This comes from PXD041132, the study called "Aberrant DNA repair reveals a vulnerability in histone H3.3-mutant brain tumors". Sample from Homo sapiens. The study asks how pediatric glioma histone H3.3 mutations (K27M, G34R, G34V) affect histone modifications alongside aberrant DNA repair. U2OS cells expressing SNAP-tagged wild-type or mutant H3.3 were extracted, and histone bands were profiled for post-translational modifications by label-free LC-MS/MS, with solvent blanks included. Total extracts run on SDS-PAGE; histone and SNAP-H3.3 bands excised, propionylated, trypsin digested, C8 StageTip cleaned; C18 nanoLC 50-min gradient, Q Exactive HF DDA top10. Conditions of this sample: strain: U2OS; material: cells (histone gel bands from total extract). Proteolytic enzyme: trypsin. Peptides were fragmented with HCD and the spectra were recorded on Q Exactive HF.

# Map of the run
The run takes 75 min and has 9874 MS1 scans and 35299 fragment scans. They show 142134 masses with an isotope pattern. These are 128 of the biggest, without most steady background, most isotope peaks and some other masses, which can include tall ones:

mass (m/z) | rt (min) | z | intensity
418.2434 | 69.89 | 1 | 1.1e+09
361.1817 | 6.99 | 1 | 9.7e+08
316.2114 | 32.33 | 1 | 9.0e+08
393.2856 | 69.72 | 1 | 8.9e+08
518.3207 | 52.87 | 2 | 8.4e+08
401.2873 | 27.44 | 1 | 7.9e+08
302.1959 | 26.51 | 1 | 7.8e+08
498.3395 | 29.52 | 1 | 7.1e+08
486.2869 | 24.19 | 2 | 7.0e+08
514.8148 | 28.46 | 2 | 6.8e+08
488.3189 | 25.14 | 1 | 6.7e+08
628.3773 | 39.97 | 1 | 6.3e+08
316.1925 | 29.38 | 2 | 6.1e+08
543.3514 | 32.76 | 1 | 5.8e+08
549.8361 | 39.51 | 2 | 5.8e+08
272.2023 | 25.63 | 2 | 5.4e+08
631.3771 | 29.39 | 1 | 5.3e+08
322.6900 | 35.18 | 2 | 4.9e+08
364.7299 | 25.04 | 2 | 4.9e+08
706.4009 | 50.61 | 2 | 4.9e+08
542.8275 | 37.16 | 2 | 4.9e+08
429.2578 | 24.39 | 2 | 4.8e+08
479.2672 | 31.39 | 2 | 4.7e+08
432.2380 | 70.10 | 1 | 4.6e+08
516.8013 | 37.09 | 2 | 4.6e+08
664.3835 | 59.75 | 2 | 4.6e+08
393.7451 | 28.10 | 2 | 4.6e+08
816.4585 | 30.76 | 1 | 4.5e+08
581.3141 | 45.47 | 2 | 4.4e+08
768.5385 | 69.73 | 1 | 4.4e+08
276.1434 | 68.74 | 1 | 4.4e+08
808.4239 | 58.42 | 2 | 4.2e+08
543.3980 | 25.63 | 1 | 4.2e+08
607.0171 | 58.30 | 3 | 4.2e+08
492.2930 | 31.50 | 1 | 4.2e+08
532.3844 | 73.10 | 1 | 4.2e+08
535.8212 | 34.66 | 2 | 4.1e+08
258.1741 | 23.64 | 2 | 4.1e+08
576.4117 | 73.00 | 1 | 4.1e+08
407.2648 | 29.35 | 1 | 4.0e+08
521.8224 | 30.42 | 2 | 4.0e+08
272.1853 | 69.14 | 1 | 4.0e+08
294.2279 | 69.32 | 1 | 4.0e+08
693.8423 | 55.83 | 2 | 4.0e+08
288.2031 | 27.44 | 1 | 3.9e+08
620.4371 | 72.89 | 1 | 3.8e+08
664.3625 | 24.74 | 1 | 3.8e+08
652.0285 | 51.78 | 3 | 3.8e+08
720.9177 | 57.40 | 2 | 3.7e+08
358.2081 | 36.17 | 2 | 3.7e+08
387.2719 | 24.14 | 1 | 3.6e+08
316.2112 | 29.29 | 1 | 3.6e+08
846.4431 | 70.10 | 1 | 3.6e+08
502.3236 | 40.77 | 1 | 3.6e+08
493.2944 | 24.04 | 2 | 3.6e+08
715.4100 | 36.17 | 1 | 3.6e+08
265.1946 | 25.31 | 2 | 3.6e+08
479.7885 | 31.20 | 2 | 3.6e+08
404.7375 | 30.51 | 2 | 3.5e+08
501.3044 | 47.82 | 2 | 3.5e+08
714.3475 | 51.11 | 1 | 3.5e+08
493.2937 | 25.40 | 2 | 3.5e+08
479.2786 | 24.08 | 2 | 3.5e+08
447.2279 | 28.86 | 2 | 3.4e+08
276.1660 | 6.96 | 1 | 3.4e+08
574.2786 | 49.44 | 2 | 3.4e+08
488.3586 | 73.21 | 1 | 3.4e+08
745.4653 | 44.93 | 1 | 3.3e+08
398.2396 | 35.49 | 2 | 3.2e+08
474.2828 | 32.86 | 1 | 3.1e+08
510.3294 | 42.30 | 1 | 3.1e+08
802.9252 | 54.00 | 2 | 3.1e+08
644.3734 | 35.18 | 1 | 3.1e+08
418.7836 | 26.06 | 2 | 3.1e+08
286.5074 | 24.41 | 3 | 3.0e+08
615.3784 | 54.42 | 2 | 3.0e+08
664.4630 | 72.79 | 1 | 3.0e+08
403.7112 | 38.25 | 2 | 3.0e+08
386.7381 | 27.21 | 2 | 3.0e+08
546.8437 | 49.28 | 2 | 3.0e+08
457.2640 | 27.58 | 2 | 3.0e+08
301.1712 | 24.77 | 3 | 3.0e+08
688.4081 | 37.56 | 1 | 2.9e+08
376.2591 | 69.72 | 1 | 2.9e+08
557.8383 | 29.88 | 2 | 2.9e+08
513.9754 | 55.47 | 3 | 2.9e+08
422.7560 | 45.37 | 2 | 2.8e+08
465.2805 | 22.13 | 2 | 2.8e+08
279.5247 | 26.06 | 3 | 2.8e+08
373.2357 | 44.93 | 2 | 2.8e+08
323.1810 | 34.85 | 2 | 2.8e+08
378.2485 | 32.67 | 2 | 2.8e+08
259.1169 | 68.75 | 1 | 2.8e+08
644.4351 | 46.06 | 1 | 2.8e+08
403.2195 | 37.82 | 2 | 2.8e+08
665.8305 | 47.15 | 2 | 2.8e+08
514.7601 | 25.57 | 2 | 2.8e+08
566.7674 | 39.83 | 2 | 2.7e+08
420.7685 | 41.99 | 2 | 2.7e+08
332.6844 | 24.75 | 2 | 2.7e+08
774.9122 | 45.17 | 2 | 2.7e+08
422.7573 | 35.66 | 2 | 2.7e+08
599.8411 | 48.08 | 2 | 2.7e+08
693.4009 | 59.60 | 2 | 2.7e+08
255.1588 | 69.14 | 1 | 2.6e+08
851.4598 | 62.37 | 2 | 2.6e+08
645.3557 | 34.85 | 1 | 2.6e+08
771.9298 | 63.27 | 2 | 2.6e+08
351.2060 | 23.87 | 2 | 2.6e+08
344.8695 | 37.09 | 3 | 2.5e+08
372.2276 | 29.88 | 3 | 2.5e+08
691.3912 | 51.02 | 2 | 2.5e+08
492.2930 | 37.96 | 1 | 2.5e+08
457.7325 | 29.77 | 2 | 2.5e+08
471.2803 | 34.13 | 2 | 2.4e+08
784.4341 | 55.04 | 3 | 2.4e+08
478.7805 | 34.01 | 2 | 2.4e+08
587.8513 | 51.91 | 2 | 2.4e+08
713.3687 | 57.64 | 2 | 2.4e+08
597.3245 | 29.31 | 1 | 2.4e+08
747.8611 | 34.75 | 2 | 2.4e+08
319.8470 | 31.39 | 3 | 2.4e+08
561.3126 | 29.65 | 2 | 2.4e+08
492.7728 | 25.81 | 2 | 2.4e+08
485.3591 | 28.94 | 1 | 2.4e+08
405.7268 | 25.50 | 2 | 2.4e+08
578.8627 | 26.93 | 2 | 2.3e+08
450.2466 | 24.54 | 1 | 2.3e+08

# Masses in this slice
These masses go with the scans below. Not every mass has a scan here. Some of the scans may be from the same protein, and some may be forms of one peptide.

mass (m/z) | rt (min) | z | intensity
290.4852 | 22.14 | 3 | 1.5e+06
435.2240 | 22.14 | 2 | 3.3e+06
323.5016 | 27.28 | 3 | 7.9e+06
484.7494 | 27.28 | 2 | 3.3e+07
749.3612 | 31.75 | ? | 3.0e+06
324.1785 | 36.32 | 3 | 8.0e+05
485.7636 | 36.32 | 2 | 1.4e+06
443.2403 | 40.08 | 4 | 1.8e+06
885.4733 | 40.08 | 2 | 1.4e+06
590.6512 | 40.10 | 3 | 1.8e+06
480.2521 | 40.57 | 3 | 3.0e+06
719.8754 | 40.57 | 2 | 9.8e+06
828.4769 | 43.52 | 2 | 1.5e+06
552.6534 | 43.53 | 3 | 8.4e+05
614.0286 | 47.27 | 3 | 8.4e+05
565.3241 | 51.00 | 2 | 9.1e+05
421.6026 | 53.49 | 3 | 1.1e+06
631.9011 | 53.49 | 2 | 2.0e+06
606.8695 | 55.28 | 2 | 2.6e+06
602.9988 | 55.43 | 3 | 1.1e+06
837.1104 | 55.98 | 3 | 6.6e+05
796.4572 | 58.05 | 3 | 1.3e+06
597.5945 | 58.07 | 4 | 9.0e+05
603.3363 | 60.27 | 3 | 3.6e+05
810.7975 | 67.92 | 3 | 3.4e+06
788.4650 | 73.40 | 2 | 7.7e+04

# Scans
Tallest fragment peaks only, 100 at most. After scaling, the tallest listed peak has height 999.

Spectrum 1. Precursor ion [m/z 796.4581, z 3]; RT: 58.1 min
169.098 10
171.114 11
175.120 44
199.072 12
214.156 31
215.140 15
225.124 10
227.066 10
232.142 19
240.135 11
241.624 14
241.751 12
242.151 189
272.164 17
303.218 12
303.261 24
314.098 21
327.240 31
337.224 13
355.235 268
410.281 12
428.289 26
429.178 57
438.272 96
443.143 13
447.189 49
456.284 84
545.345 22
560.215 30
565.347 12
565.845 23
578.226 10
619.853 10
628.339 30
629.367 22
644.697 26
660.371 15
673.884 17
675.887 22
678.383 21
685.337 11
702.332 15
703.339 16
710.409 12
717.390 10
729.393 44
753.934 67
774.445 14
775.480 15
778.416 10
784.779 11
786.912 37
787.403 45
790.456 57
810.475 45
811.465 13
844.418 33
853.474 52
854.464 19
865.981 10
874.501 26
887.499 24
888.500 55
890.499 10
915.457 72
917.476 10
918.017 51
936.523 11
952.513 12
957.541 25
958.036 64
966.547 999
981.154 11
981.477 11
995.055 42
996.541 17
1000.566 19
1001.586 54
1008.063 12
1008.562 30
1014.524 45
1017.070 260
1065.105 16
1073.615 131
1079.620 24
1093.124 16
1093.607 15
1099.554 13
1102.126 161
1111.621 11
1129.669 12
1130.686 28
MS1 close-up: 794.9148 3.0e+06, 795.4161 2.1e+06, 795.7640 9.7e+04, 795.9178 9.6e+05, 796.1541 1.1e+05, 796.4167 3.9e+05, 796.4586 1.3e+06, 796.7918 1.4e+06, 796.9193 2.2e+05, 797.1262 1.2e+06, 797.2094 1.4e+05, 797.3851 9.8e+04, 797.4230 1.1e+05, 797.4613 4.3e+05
Marked peaks: int GL (171.114); y1 (175.120); a2 (214.156); int LT (215.140); b2-NH3 (225.124); b2 (242.151); a3 (327.240); b3-H2O (337.224); b3 (355.235); a4 (428.289); b4-H2O (438.272); b4 (456.284); y12 2+ (675.887); y19 3+ (678.383); y14 2+ (753.934); precursor-H2O 3+ (790.456); y15 2+ (810.475); b15 2+ (811.465); y8 (853.474); y16-NH3 2+ (865.981); y16 2+ (874.501); y17 2+ (918.017); y18-H2O 2+ (957.541); b18 2+ (958.036); y18 2+ (966.547); y19-H2O 2+ (1008.063); y19-NH3 2+ (1008.562); y19 2+ (1017.070); y20-NH3 2+ (1065.105); y20 2+ (1073.615); y21-H2O 2+ (1093.124); y21-NH3 2+ (1093.607); y21 2+ (1102.126)
Candidate sequences:
* K[Propionyl]GLTPSQIGVILRDSHGVAQVR - good

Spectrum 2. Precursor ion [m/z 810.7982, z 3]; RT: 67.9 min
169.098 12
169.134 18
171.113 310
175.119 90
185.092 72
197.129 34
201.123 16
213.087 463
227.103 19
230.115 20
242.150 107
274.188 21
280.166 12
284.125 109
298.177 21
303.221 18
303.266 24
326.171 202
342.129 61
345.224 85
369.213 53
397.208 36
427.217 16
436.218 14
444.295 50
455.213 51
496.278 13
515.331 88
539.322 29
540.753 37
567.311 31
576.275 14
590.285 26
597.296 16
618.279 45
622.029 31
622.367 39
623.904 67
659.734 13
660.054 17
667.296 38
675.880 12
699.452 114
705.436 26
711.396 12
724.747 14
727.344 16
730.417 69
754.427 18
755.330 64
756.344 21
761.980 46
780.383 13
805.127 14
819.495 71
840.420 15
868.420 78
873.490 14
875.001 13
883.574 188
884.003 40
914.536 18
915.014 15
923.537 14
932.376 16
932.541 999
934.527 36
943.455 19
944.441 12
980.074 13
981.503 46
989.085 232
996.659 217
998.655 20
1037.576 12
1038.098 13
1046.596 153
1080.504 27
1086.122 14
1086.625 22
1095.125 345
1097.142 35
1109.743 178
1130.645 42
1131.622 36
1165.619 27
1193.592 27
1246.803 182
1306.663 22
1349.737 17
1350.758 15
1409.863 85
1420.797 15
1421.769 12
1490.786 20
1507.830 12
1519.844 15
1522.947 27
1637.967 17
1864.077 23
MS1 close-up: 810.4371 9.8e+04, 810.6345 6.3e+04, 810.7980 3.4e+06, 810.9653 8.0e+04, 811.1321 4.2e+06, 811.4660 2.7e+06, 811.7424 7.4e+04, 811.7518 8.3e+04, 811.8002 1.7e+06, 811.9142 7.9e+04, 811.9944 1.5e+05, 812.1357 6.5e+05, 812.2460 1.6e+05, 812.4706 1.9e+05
Marked peaks: int AP (169.098); b2 (171.113); y1 (175.119); int PD-CO (185.092); int PD (213.087); int PE (227.103); b3 (242.150); y2 (274.188); int APD (284.125); int PDL (326.171); int PED (342.129); y3 (345.224); int LAPD (397.208); b5-H2O (436.218); y4 (444.295); int DLPE (455.213); y5 (515.331); a6 (539.322); b6 (567.311); int PEDLY (618.279); y10 2+ (623.904); int PDLPED (667.296); y6 (699.452); y11 2+ (705.436); y18 3+ (730.417); y12 2+ (761.980); precursor-NH3 3+ (805.127); y13 2+ (819.495); y14-H2O 2+ (875.001); y7 (883.574); y15-H2O 2+ (923.537); y15 2+ (932.541); y16-H2O 2+ (980.074); y16 2+ (989.085); y8 (996.659); y17 2+ (1046.596); y18-H2O 2+ (1086.122); y18-H2O 2+ M+1 (1086.625); y18 2+ (1095.125); y9 (1109.743); y19 2+ (1130.645); y10 (1246.803); y11 (1409.863); y12 (1522.947); y13 (1637.967); y15 (1864.077)
Candidate sequences:
* GLAPDLPEDLYHLIK[Propionyl]K[Propionyl]AVAVR - good

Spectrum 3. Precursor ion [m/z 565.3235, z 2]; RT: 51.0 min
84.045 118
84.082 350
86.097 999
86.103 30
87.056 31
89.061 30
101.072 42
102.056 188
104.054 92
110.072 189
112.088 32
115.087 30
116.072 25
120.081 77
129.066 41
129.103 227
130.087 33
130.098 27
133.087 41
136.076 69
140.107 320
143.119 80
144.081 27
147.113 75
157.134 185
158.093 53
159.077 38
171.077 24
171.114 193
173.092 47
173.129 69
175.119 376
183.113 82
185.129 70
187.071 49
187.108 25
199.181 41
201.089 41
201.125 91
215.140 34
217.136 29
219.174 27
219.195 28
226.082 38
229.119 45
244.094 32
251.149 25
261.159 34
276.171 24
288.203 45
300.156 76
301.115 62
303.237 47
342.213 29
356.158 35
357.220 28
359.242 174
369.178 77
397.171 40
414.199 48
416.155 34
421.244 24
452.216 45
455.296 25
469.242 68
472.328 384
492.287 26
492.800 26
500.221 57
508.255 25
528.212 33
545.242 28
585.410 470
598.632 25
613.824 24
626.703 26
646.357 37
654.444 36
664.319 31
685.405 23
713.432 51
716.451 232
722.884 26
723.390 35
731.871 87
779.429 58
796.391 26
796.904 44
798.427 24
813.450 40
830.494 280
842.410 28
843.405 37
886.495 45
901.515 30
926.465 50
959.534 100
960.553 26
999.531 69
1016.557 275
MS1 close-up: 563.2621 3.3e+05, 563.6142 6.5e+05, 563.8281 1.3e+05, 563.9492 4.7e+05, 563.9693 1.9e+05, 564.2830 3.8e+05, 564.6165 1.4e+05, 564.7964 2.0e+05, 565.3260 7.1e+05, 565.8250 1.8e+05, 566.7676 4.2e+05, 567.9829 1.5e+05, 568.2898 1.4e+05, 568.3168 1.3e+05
Marked peaks: E-H2O immonium (84.045); L/I immonium (86.097); N immonium (87.056); E immonium (102.056); M immonium (104.054); R-NH3 immonium (112.088); a2 (143.119); y1-NH3 (158.093); int GE-CO (159.077); b2 (171.114); y1 (175.119); int GE (187.071); int EN-H2O (226.082); int EN (244.094); b3 (300.156); int GEN (301.115); y2-NH3 (342.213); y2 (359.242); b4-NH3 (397.171); b4 (414.199); y3-NH3 (455.296); y3 (472.328); b5-NH3 (528.212); b5 (545.242); y4 (585.410); y5 (716.451); y6 (830.494); y7 (959.534); y8-NH3 (999.531); y8 (1016.557)
Candidate sequences:
* LGENMILK[Propionyl]R - good

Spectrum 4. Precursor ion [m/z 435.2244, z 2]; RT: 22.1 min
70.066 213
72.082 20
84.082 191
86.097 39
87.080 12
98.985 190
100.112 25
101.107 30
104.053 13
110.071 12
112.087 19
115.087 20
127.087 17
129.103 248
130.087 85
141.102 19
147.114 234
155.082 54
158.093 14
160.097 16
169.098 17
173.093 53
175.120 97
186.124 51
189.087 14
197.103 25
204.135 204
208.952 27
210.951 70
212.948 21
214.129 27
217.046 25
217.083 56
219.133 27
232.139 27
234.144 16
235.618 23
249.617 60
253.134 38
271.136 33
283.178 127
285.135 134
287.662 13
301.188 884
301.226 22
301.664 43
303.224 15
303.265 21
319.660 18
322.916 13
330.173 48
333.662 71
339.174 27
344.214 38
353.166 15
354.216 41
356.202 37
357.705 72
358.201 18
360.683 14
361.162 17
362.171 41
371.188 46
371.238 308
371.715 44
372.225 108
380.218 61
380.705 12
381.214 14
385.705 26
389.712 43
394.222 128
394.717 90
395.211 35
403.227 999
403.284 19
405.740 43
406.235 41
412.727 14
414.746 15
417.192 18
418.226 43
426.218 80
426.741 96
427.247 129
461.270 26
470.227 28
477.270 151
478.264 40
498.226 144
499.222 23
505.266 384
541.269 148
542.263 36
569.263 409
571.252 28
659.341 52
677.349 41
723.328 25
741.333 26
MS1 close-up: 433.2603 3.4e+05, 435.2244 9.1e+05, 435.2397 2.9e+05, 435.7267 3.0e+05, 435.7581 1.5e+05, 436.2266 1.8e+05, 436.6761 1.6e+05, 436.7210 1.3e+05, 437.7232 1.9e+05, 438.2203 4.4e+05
Marked peaks: P immonium (70.066); K-NH3 immonium (84.082); K immonium (101.107); M immonium (104.053); H immonium (110.071); R-NH3 immonium (112.087); y1-H2O (129.103); y1-NH3 (130.087); y1 (147.114); y2-H2O (186.124); b2-NH3 (197.103); y2 (204.135); b2 (214.129); b4 2+ (249.617); y3-H2O (283.178); b5 2+ (285.135); y3 (301.188); b6 2+ (333.662); b7-H2O 2+ (353.166); y4-H2O (354.216); b3 (361.162); b7 2+ (362.171); y4 (372.225); precursor-CH4SO 2+ (403.227); precursor-H2O 2+ (426.218); b4 (498.226); b5-CH4SO (505.266); a5 (541.269); b5 (569.263); b7-CH4SO (659.341)
Candidate sequences:
* GRM[Oxidation]HAPGK - firm

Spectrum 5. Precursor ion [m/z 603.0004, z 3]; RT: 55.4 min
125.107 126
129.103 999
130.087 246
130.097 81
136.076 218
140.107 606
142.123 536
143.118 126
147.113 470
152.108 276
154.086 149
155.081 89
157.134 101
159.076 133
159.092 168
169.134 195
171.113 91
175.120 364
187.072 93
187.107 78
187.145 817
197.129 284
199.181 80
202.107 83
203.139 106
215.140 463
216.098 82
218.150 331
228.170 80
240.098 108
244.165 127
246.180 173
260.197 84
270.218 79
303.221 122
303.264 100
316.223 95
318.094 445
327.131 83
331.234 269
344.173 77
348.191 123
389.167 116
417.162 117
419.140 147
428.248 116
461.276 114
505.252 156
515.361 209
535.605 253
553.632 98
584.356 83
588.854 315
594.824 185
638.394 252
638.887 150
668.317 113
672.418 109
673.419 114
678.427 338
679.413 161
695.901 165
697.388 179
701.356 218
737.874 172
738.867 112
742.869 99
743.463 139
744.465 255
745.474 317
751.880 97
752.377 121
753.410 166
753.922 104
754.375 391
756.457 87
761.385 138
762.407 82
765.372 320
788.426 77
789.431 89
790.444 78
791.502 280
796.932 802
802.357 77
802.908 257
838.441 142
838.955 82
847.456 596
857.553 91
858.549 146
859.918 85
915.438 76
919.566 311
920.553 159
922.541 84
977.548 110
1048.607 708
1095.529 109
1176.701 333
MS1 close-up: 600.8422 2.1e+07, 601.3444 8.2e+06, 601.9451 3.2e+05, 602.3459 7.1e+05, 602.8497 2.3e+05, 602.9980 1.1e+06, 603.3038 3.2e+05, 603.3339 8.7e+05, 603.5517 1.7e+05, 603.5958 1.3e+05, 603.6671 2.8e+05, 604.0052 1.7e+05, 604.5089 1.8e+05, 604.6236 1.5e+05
Marked peaks: y1-H2O (129.103); y1-NH3 (130.087); Y immonium (136.076); y1 (147.113); a2 (187.145); b2-H2O (197.129); b2 (215.140); y2 (218.150); int SDD (318.094); y3 (331.234); int SDDV (417.162); int TSDD (419.140); int IYK[Propionyl] (461.276); y4 (515.361); y9 2+ (588.854); y10 2+ (638.394); y5 (678.427); y11 2+ (695.901); y12 2+ (753.410); y13-NH3 2+ (788.426); y6 (791.502); y13 2+ (796.932); y14-H2O 2+ (838.441); y14 2+ (847.456); y7 (919.566); y8 (1048.607); y9 (1176.701)
Candidate sequences:
* LTSDDVKEQIYK[Propionyl]LAK - good

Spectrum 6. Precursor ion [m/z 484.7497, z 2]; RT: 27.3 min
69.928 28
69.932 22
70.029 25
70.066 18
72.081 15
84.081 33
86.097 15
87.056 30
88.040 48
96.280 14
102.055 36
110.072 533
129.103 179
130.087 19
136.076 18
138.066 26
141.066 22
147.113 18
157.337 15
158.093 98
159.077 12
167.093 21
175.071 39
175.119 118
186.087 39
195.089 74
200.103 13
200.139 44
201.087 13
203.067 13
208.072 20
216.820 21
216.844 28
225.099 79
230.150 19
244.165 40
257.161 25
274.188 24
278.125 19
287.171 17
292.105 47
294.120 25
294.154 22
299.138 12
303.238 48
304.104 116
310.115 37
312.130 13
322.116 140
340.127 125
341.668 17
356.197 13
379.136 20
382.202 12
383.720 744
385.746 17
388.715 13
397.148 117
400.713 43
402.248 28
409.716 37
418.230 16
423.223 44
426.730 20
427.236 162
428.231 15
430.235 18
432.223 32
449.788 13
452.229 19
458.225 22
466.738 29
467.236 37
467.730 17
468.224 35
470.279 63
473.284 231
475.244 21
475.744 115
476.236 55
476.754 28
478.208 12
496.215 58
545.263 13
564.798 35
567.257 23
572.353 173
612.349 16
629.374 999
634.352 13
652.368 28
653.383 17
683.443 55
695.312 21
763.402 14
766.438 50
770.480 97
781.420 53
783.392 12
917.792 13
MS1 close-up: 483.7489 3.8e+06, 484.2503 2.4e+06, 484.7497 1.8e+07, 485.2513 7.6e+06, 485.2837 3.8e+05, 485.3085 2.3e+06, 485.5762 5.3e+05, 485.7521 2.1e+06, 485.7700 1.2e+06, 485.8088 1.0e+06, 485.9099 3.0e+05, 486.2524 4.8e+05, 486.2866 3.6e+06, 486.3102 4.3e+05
Marked peaks: V immonium (72.081); a1 (88.040); H immonium (110.072); y1-NH3 (158.093); int HG-CO (167.093); a2 (175.071); y1 (175.119); int HG (195.089); int AQ (200.103); b2 (203.067); int SH (225.099); y2-NH3 (257.161); y2 (274.188); a3 (312.130); b3-H2O (322.116); b3 (340.127); b4-H2O (379.136); y7 2+ (383.720); b4 (397.148); y3 (402.248); y8-H2O 2+ (418.230); y8 2+ (427.236); a5 (468.224); y4 (473.284); precursor-H2O 2+ (475.744); precursor-NH3 2+ (476.236); b5-H2O (478.208); b5 (496.215); b6 (567.257); y5 (572.353); y6-NH3 (612.349); y6 (629.374); b7 (695.312); y7 (766.438)
Candidate sequences:
* DSHGVAQVR - firm

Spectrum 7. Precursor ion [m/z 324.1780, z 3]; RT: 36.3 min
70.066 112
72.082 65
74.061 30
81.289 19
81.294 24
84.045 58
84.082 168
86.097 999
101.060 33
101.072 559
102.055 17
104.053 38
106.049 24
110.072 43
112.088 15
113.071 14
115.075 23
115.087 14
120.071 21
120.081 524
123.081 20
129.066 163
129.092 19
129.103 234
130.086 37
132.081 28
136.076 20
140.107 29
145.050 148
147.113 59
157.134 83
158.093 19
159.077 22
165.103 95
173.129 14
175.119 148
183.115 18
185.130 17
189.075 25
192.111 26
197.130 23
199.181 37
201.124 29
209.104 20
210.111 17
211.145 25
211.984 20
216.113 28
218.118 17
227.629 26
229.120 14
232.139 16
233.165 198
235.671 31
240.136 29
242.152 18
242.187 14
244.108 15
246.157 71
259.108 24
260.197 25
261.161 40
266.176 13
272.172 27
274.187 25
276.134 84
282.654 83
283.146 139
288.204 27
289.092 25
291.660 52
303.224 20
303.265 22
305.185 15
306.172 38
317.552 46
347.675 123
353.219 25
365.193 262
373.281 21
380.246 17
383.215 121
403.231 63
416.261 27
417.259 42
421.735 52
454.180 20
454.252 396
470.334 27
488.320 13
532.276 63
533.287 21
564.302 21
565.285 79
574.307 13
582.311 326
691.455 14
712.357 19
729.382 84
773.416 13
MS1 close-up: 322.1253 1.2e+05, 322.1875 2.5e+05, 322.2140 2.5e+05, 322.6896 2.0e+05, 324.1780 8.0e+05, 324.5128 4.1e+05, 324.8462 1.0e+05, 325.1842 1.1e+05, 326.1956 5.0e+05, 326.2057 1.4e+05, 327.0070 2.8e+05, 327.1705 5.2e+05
Marked peaks: Q-NH3 immonium (84.045); L/I immonium (86.097); a2 (101.072); H immonium (110.072); R-NH3 immonium (112.088); F immonium (120.081); b2 (129.066); int AL-CO (157.134); y1-NH3 (158.093); y1 (175.119); int AL (185.130); y3 2+ (192.111); int AH (209.104); y4 2+ (227.629); int LF-CO (233.165); b3 (242.152); y2 (246.157); int LF (261.161); int FQ (276.134); y5-NH3 2+ (283.146); y5 2+ (291.660); y6 2+ (365.193); y3 (383.215); y7 2+ (421.735); y4 (454.252); y5-NH3 (565.285); y5 (582.311); y6-NH3 (712.357); y6 (729.382)
Candidate sequences:
* GALFQAHAR - firm

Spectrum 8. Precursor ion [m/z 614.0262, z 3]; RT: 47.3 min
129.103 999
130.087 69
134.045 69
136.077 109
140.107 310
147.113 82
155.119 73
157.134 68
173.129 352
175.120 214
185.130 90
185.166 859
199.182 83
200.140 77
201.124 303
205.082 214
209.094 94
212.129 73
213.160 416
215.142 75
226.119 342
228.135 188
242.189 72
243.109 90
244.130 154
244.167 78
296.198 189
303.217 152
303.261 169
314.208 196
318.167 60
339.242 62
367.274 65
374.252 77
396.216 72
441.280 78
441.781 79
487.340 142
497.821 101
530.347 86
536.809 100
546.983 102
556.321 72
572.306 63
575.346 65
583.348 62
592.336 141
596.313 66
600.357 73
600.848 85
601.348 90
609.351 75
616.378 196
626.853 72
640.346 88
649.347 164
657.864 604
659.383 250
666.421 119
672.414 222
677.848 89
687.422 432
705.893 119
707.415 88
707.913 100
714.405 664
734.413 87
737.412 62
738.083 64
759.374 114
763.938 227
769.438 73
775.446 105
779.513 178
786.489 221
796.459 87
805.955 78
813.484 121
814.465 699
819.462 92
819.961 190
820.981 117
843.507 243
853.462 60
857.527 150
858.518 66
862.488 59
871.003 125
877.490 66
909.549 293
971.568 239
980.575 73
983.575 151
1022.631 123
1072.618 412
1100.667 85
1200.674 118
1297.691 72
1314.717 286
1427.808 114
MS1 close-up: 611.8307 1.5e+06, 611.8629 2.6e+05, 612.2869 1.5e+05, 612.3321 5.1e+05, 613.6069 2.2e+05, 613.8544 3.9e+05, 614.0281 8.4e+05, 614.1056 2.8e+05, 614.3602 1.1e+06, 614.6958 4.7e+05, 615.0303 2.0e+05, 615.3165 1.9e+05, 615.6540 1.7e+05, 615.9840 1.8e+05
Marked peaks: y1-H2O (129.103); y1-NH3 (130.087); y1 (147.113); int TV-CO (173.129); a2 (185.166); y3-NH3 2+ (200.140); int TV (201.124); b2 (213.160); int LT (215.142); int IN (228.135); int NQ (243.109); b3-H2O (296.198); y2 (303.217); b3 (314.208); y4 (530.347); y8 2+ (536.809); y9-NH3 2+ (592.336); y9 2+ (600.848); y9 2+ M+1 (601.348); y10-NH3 2+ (649.347); y10 2+ (657.864); y5 (659.383); y11-NH3 2+ (705.893); y11 2+ (714.405); y12 2+ (763.938); b13 2+ (769.438); y13-NH3 2+ (805.955); y13 2+ (814.465); y6 (843.507); y14-NH3 2+ (862.488); y14 2+ (871.003); y7 (971.568); y8 (1072.618); y9 (1200.674); y10-NH3 (1297.691); y10 (1314.717); y11 (1427.808)
Candidate sequences:
* VLTVINQTQK[Propionyl]ENLRK - good

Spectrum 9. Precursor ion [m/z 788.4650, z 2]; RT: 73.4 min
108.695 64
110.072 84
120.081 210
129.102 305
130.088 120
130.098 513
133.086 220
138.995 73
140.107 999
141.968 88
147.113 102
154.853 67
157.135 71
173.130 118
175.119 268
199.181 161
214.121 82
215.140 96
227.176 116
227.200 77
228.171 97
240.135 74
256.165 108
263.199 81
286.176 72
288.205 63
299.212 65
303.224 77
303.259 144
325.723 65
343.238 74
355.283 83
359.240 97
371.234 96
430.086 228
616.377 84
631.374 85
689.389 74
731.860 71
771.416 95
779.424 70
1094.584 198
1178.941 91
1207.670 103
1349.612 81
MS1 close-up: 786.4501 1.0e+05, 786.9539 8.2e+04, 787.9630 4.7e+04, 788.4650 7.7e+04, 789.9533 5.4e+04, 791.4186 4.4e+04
Marked peaks: none
Candidate sequences: no reliable match

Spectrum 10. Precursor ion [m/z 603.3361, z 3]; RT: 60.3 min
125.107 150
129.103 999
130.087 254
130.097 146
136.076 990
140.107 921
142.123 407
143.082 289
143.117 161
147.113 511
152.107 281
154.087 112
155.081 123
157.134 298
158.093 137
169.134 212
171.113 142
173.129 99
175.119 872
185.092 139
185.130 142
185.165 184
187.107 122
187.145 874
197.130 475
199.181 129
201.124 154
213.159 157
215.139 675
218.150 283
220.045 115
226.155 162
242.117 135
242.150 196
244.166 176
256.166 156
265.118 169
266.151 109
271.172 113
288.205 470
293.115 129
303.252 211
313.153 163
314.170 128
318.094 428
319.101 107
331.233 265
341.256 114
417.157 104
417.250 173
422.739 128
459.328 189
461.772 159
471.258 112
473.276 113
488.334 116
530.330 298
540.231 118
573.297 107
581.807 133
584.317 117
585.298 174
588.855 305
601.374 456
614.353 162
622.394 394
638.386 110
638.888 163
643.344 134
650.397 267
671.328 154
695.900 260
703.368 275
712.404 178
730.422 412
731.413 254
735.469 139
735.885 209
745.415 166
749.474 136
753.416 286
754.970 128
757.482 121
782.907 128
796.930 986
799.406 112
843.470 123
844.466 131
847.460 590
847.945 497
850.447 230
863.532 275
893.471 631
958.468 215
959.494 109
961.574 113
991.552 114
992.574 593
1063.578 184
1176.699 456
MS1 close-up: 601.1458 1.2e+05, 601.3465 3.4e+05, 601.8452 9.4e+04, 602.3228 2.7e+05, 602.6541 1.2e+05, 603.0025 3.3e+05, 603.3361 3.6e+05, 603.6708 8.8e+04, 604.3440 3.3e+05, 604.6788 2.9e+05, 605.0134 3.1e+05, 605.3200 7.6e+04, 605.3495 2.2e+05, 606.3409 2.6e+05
Marked peaks: y1-H2O (129.103); y1-NH3 (130.087); Y immonium (136.076); y1 (147.113); a2 (187.145); b2-H2O (197.130); y2-NH3 (201.124); b2 (215.139); y2 (218.150); int SDD (318.094); y3 (331.233); y4 (459.328); y9 2+ (588.855); y5 (622.394); y10 2+ (638.386); y10 2+ M+1 (638.888); y11 2+ (695.900); y6 (735.469); y12 2+ (753.416); y13 2+ (796.930); y14 2+ (847.460); y7 (863.532); y8 (992.574); y9 (1176.699)
Candidate sequences:
* LTSDDVK[Propionyl]EQIYKLAK as its M+1 isotope - good

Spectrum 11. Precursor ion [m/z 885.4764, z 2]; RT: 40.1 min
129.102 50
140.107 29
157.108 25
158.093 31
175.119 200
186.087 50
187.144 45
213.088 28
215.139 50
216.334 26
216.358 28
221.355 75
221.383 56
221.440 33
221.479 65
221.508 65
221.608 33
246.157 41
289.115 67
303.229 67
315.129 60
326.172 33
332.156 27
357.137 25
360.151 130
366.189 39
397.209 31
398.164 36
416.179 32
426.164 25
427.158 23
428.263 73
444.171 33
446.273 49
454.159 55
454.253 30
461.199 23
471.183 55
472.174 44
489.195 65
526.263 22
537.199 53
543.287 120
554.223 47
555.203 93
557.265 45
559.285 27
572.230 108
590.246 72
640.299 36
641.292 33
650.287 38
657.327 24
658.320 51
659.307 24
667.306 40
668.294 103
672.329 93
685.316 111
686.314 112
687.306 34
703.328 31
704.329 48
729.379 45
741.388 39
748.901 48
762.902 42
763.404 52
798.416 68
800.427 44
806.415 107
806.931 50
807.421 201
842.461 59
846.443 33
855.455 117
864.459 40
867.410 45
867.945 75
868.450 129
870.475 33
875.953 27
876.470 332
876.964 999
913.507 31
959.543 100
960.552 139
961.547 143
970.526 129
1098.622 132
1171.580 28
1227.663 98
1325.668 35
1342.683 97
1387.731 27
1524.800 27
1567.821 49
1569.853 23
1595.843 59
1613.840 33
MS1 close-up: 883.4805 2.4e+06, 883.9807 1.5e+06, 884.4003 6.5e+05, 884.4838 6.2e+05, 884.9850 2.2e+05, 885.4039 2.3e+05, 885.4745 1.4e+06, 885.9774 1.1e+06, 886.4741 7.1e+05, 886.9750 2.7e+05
Compared with scan 7, this peptide measures about 799.43 Da heavier. Recurring here: that scan's y1, y2, y4 and y6.
Marked peaks: y1-H2O (157.108); y1-NH3 (158.093); y1 (175.119); y2 (246.157); y3-NH3 (366.189); b4 (428.263); y4 (454.253); b5-NH3 (526.263); b5 (543.287); b6 (672.329); y6 (729.379); y13-NH3 2+ (741.388); b14 2+ (762.902); b14 2+ M+1 (763.404); b15 2+ (798.416); b7 (800.427); y7 (842.461); precursor-H2O 2+ (876.470); precursor-NH3 2+ (876.964); y8 (913.507); y9 (970.526); y10 (1098.622); y11 (1227.663); y12-NH3 (1325.668); y12 (1342.683); b13 (1387.731); b14 (1524.800); b15 (1595.843)
Candidate sequences:
* ASLRDEKGALFQAHAR - firm

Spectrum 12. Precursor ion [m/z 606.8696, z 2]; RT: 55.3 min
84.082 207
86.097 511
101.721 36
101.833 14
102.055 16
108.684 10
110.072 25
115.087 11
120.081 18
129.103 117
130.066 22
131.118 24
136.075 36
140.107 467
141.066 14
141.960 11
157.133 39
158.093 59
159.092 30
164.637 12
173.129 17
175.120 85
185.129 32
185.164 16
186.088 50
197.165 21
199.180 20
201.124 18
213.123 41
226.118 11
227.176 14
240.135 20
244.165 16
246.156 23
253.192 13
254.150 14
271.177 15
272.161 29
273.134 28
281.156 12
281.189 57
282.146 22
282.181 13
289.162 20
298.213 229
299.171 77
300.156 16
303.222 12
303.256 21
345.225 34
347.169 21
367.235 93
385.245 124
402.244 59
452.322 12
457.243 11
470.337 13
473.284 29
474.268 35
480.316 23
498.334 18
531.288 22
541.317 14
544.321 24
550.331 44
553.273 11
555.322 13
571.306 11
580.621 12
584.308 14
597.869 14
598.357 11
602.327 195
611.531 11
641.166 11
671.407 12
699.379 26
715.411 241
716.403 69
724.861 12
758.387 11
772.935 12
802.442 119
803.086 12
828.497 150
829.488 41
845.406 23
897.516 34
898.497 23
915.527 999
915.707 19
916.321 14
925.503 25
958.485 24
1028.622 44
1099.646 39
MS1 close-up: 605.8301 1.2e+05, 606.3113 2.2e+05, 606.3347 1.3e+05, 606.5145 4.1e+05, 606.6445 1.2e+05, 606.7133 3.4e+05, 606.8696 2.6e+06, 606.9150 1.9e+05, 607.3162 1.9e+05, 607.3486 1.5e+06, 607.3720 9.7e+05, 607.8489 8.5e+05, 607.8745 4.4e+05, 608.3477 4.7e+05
Marked peaks: L/I immonium (86.097); E immonium (102.055); y1-NH3 (158.093); int SI-CO (173.129); y1 (175.120); int II-CO (199.180); int SI (201.124); int II (227.176); int K[Propionyl]S-CO (244.165); y2 (246.156); int K[Propionyl]S-H2O (254.150); int K[Propionyl]S (272.161); b2-NH3 (281.189); int EVA-H2O (282.146); b2 (298.213); int EVA (300.156); y3 (345.225); b3-H2O (367.235); b3 (385.245); y4-NH3 (457.243); a4 (470.337); y4 (474.268); b4-H2O (480.316); b4 (498.334); y9 2+ (550.331); precursor-H2O 2+ (597.869); precursor-NH3 2+ (598.357); y5 (602.327); y6 (715.411); y7 (828.497); y8-H2O (897.516); y8-NH3 (898.497); y8 (915.527); y9 (1099.646)
Candidate sequences:
* LK[Propionyl]SIIQEVAR - good

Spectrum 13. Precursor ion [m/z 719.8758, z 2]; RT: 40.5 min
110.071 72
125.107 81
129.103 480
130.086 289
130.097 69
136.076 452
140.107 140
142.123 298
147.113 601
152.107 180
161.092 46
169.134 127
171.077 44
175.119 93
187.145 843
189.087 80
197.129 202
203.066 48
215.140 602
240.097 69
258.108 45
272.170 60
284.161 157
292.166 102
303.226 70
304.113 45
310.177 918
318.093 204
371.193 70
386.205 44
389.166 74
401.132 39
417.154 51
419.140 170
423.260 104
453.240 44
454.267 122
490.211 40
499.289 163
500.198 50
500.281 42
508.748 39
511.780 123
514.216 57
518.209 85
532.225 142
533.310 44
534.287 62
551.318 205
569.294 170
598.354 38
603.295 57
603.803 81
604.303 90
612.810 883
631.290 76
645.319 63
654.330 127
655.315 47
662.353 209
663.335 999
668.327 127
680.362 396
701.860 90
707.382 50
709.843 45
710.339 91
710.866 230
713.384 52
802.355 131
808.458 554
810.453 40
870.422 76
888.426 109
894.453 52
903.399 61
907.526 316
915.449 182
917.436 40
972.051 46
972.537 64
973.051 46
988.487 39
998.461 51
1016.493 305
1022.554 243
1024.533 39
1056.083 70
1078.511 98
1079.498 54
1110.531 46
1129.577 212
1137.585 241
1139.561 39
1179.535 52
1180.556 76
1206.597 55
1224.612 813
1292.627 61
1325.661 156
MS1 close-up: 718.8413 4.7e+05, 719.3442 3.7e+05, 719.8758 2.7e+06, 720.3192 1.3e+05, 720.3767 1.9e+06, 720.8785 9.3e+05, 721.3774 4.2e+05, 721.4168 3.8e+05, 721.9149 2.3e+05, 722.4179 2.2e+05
Relative to scan 5, this peptide measures about 368.24 Da lighter. Shared peaks include that scan's b2 and y1. Shifted by that mass: that scan's y5 to 310.177 (y2 here), y6 to 423.260 (y3 here), y7 to 551.318 (y4 here), y8 to 680.362 (y5 here), y9 to 808.458 (y6 here).
Marked peaks: y1-H2O (129.103); y1-NH3 (130.086); Y immonium (136.076); y1 (147.113); int TS-CO (161.092); int TS-H2O (171.077); a2 (187.145); int TS (189.087); b2-H2O (197.129); int SD (203.066); b2 (215.140); int EQ-H2O (240.097); int EQ (258.108); b3-H2O (284.161); y2-H2O (292.166); int TSD (304.113); y2 (310.177); int SDD (318.093); b7-H2O 2+ (371.193); int KEQ (386.205); int TSDD (419.140); y3 (423.260); y7 2+ (454.267); int KEQI (499.289); b9 2+ (508.748); y8 2+ (511.780); b5-H2O (514.216); b5 (532.225); y4-H2O (533.310); y4 (551.318); y9 2+ (569.294); a6 (603.295); y10-H2O 2+ (603.803); y10-H2O 2+ M+1 (604.303); y10 2+ (612.810); b6 (631.290); y11-H2O 2+ (654.330); y5-H2O (662.353); y11 2+ (663.335); y5 (680.362); precursor-H2O 2+ (710.866); y6 (808.458); b8-H2O (870.422); b8 (888.426); y7 (907.526); b9 (1016.493); y8 (1022.554); b10 (1129.577); y9 (1137.585); y10-H2O (1206.597); y10 (1224.612); b11 (1292.627); y11 (1325.661)
Candidate sequences:
* LTSDDVKEQIYK - firm

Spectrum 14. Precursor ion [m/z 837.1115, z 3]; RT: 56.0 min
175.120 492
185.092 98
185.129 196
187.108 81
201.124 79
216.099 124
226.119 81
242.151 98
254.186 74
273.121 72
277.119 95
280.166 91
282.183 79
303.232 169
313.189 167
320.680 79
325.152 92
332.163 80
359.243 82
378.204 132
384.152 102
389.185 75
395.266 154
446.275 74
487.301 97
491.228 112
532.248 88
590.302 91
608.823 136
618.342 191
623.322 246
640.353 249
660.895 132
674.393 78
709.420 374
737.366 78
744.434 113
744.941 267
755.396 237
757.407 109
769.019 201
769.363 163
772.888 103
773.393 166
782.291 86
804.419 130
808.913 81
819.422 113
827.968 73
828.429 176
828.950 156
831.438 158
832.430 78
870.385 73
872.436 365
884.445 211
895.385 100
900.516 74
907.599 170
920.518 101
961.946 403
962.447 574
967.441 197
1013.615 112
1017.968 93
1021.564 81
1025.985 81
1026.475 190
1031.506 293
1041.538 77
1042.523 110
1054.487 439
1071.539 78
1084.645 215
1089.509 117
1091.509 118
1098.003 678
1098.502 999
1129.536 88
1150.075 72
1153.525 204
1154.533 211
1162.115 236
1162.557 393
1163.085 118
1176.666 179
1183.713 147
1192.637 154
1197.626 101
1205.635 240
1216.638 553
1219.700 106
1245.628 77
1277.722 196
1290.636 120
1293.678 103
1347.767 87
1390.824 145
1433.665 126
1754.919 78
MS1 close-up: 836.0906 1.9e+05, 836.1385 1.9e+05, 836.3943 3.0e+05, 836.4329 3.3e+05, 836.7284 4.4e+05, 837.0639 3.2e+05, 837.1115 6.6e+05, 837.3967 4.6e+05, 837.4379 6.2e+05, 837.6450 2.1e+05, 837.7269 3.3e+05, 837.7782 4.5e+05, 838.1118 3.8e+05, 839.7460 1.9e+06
Marked peaks: y1 (175.120); b2 (187.108); b3-H2O (226.119); y2 (359.243); y5 2+ (378.204); y3 (487.301); y4 (618.342); b13 2+ (674.393); y5 (755.396); precursor-NH3 3+ (831.438); y6 (884.445); y7 (1031.506); y16 2+ (1041.538); y19 2+ (1162.115); y8 (1162.557); y20 2+ (1205.635); b12 (1219.700); b13 (1347.767); b16 (1754.919)
Candidate sequences:
* VSGALIRPLPSQQMFEHMQK[Propionyl]R - good

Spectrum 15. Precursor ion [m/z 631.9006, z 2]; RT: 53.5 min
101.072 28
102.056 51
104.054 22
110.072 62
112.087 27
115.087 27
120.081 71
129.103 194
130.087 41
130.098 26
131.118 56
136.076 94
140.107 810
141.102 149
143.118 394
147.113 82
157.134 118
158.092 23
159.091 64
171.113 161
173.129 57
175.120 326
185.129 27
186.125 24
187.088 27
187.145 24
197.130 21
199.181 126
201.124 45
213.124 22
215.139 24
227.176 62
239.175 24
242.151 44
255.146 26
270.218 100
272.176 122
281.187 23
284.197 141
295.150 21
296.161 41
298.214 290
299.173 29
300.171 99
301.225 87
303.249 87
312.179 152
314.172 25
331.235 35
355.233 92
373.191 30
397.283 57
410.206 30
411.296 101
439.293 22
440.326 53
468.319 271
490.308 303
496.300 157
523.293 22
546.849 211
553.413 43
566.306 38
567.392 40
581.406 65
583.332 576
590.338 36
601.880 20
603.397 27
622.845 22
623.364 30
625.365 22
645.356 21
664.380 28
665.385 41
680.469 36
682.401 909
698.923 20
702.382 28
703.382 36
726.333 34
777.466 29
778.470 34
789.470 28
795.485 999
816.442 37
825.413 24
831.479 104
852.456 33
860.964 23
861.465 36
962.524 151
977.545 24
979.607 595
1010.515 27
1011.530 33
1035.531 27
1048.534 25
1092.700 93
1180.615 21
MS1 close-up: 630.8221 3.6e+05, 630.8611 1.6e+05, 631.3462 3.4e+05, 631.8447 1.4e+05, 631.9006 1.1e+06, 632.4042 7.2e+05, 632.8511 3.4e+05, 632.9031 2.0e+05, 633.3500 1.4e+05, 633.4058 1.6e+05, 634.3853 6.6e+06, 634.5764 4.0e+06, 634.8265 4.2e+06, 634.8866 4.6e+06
Marked peaks: H immonium (110.072); R-NH3 immonium (112.087); a2 (143.118); y1-NH3 (158.092); b2 (171.113); y1 (175.120); int LI-CO (199.181); int LI (227.176); int IK[Propionyl]-CO (270.218); b3 (284.197); y2-NH3 (295.150); int IK[Propionyl] (298.214); y2 (312.179); int K[Propionyl]LV (397.283); int LIK[Propionyl] (411.296); a4 (440.326); b4 (468.319); y7 2+ (490.308); y3 (496.300); y8 2+ (546.849); y4-NH3 (566.306); b5 (581.406); y4 (583.332); y9 2+ (603.397); b6 (680.469); y5 (682.401); y6 (795.485); y7 (979.607); y8 (1092.700)
Candidate sequences:
* GLIK[Propionyl]LVSK[Propionyl]HR - good

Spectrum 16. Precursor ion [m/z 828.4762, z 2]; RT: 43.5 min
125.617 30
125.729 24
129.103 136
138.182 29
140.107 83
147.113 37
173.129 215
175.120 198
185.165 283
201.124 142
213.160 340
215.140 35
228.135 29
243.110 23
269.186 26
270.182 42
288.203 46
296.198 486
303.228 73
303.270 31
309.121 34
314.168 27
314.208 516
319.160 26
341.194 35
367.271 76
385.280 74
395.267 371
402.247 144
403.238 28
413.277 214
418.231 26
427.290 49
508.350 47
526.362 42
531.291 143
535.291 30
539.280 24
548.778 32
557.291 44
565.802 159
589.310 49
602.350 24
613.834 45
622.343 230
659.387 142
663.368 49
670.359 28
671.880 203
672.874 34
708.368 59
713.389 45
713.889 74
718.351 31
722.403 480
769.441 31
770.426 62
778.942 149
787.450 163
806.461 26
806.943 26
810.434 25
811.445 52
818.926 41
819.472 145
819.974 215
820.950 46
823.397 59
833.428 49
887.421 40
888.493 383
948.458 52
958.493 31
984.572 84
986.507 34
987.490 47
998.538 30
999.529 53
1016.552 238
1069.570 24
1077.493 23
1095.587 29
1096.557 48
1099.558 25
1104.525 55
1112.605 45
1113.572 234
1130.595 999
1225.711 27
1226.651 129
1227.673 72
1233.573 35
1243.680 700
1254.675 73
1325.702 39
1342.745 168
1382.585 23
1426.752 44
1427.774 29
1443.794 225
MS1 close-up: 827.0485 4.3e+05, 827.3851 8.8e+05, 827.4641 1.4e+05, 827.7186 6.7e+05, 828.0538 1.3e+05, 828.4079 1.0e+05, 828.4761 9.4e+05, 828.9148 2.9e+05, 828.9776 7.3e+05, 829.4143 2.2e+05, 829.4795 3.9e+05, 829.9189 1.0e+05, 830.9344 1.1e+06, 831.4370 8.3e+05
Against scan 8, this peptide measures about 184.12 Da lighter. Shared peaks include that scan's b2 and b3. Moved by the same mass: that scan's y6 to 659.387 (y5 here), y7 to 787.450 (y6 here), y8 to 888.493 (y7 here), y9 to 1016.552 (y8 here), y10 to 1130.595 (y9 here).
Marked peaks: int TV-CO (173.129); y1 (175.120); a2 (185.165); int TV (201.124); b2 (213.160); int LT (215.140); int IN (228.135); int NQ (243.110); y2 (288.203); b3-H2O (296.198); b3 (314.208); a4 (385.280); b4-H2O (395.267); y3 (402.247); b4 (413.277); int LTVI (427.290); b5-H2O (508.350); b5 (526.362); y4 (531.291); y9-NH3 2+ (557.291); y9 2+ (565.802); y10-NH3 2+ (613.834); y10 2+ (622.343); y5 (659.387); y11-NH3 2+ (663.368); y11 2+ (671.880); y12-NH3 2+ (713.889); y12 2+ (722.403); y6-H2O (769.441); y13 2+ (778.942); y6 (787.450); precursor-H2O 2+ (819.472); precursor-H2O 2+ M+1 (819.974); y7 (888.493); y8-H2O (998.538); y8-NH3 (999.529); y8 (1016.552); y9-NH3 (1113.572); y9 (1130.595); y10-NH3 (1226.651); y10 (1243.680); y11 (1342.745); y12 (1443.794)
Candidate sequences:
* VLTVINQTQKENLR - firm

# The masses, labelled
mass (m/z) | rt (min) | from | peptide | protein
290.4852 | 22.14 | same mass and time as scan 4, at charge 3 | GRM[Oxidation]HAPGK | RPS13
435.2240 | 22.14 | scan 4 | GRM[Oxidation]HAPGK | RPS13
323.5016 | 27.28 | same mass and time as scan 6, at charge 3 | DSHGVAQVR | RPS13
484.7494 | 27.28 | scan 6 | DSHGVAQVR | RPS13
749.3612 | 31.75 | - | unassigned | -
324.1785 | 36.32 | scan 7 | GALFQAHAR | ACOT2 (or a close relative)
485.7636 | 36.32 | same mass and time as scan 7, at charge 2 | GALFQAHAR | ACOT2 (or a close relative)
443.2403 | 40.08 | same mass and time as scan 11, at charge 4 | ASLRDEKGALFQAHAR | ACOT2 (or a close relative)
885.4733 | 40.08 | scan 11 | ASLRDEKGALFQAHAR | ACOT2 (or a close relative)
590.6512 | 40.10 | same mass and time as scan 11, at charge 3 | ASLRDEKGALFQAHAR | ACOT2 (or a close relative)
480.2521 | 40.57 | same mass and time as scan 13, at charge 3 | LTSDDVKEQIYK | RPS13
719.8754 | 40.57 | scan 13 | LTSDDVKEQIYK | RPS13
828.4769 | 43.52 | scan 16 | VLTVINQTQKENLR | RPL35
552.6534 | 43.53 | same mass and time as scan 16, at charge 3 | VLTVINQTQKENLR | RPL35
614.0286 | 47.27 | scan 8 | VLTVINQTQK[Propionyl]ENLRK | RPL35
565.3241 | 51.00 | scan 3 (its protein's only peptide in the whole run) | LGENMILK[Propionyl]R | TSFM (rests on one peptide)
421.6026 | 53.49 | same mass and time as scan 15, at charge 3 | GLIK[Propionyl]LVSK[Propionyl]HR | RPS25
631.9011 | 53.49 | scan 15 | GLIK[Propionyl]LVSK[Propionyl]HR | RPS25
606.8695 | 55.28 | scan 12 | LK[Propionyl]SIIQEVAR | TMX3
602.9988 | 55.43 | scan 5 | LTSDDVKEQIYK[Propionyl]LAK | RPS13
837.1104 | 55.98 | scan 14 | VSGALIRPLPSQQMFEHMQK[Propionyl]R | TMX3
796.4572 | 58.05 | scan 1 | K[Propionyl]GLTPSQIGVILRDSHGVAQVR | RPS13
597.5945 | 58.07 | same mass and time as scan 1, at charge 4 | K[Propionyl]GLTPSQIGVILRDSHGVAQVR | RPS13
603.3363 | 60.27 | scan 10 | LTSDDVK[Propionyl]EQIYKLAK as its M+1 isotope | RPS13
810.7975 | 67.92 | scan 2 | GLAPDLPEDLYHLIK[Propionyl]K[Propionyl]AVAVR | RPS13
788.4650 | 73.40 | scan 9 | unassigned | -

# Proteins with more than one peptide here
- Scans 1, 2, 4, 5, 6, 10 and 13: 6 peptides of Small ribosomal subunit protein uS15 (RPS13, P62277). These scans cover residues 2-9, 28-64 and 79-99 of its 151 residues.
- Scans 7 and 11: 2 peptides of Acyl-coenzyme A thioesterase 2, mitochondrial (ACOT2, P49753). These scans cover residues 98-113 of its 483 residues. Each could also come from a close relative.
- Scans 8 and 16: 2 peptides of Large ribosomal subunit protein uL29 (RPL35, P42766). These scans cover residues 57-71 of its 123 residues.
- Scans 12 and 14: 2 peptides of Protein disulfide-isomerase TMX3 (TMX3, Q96JJ7). These scans cover residues 129-149 and 266-275 of its 454 residues.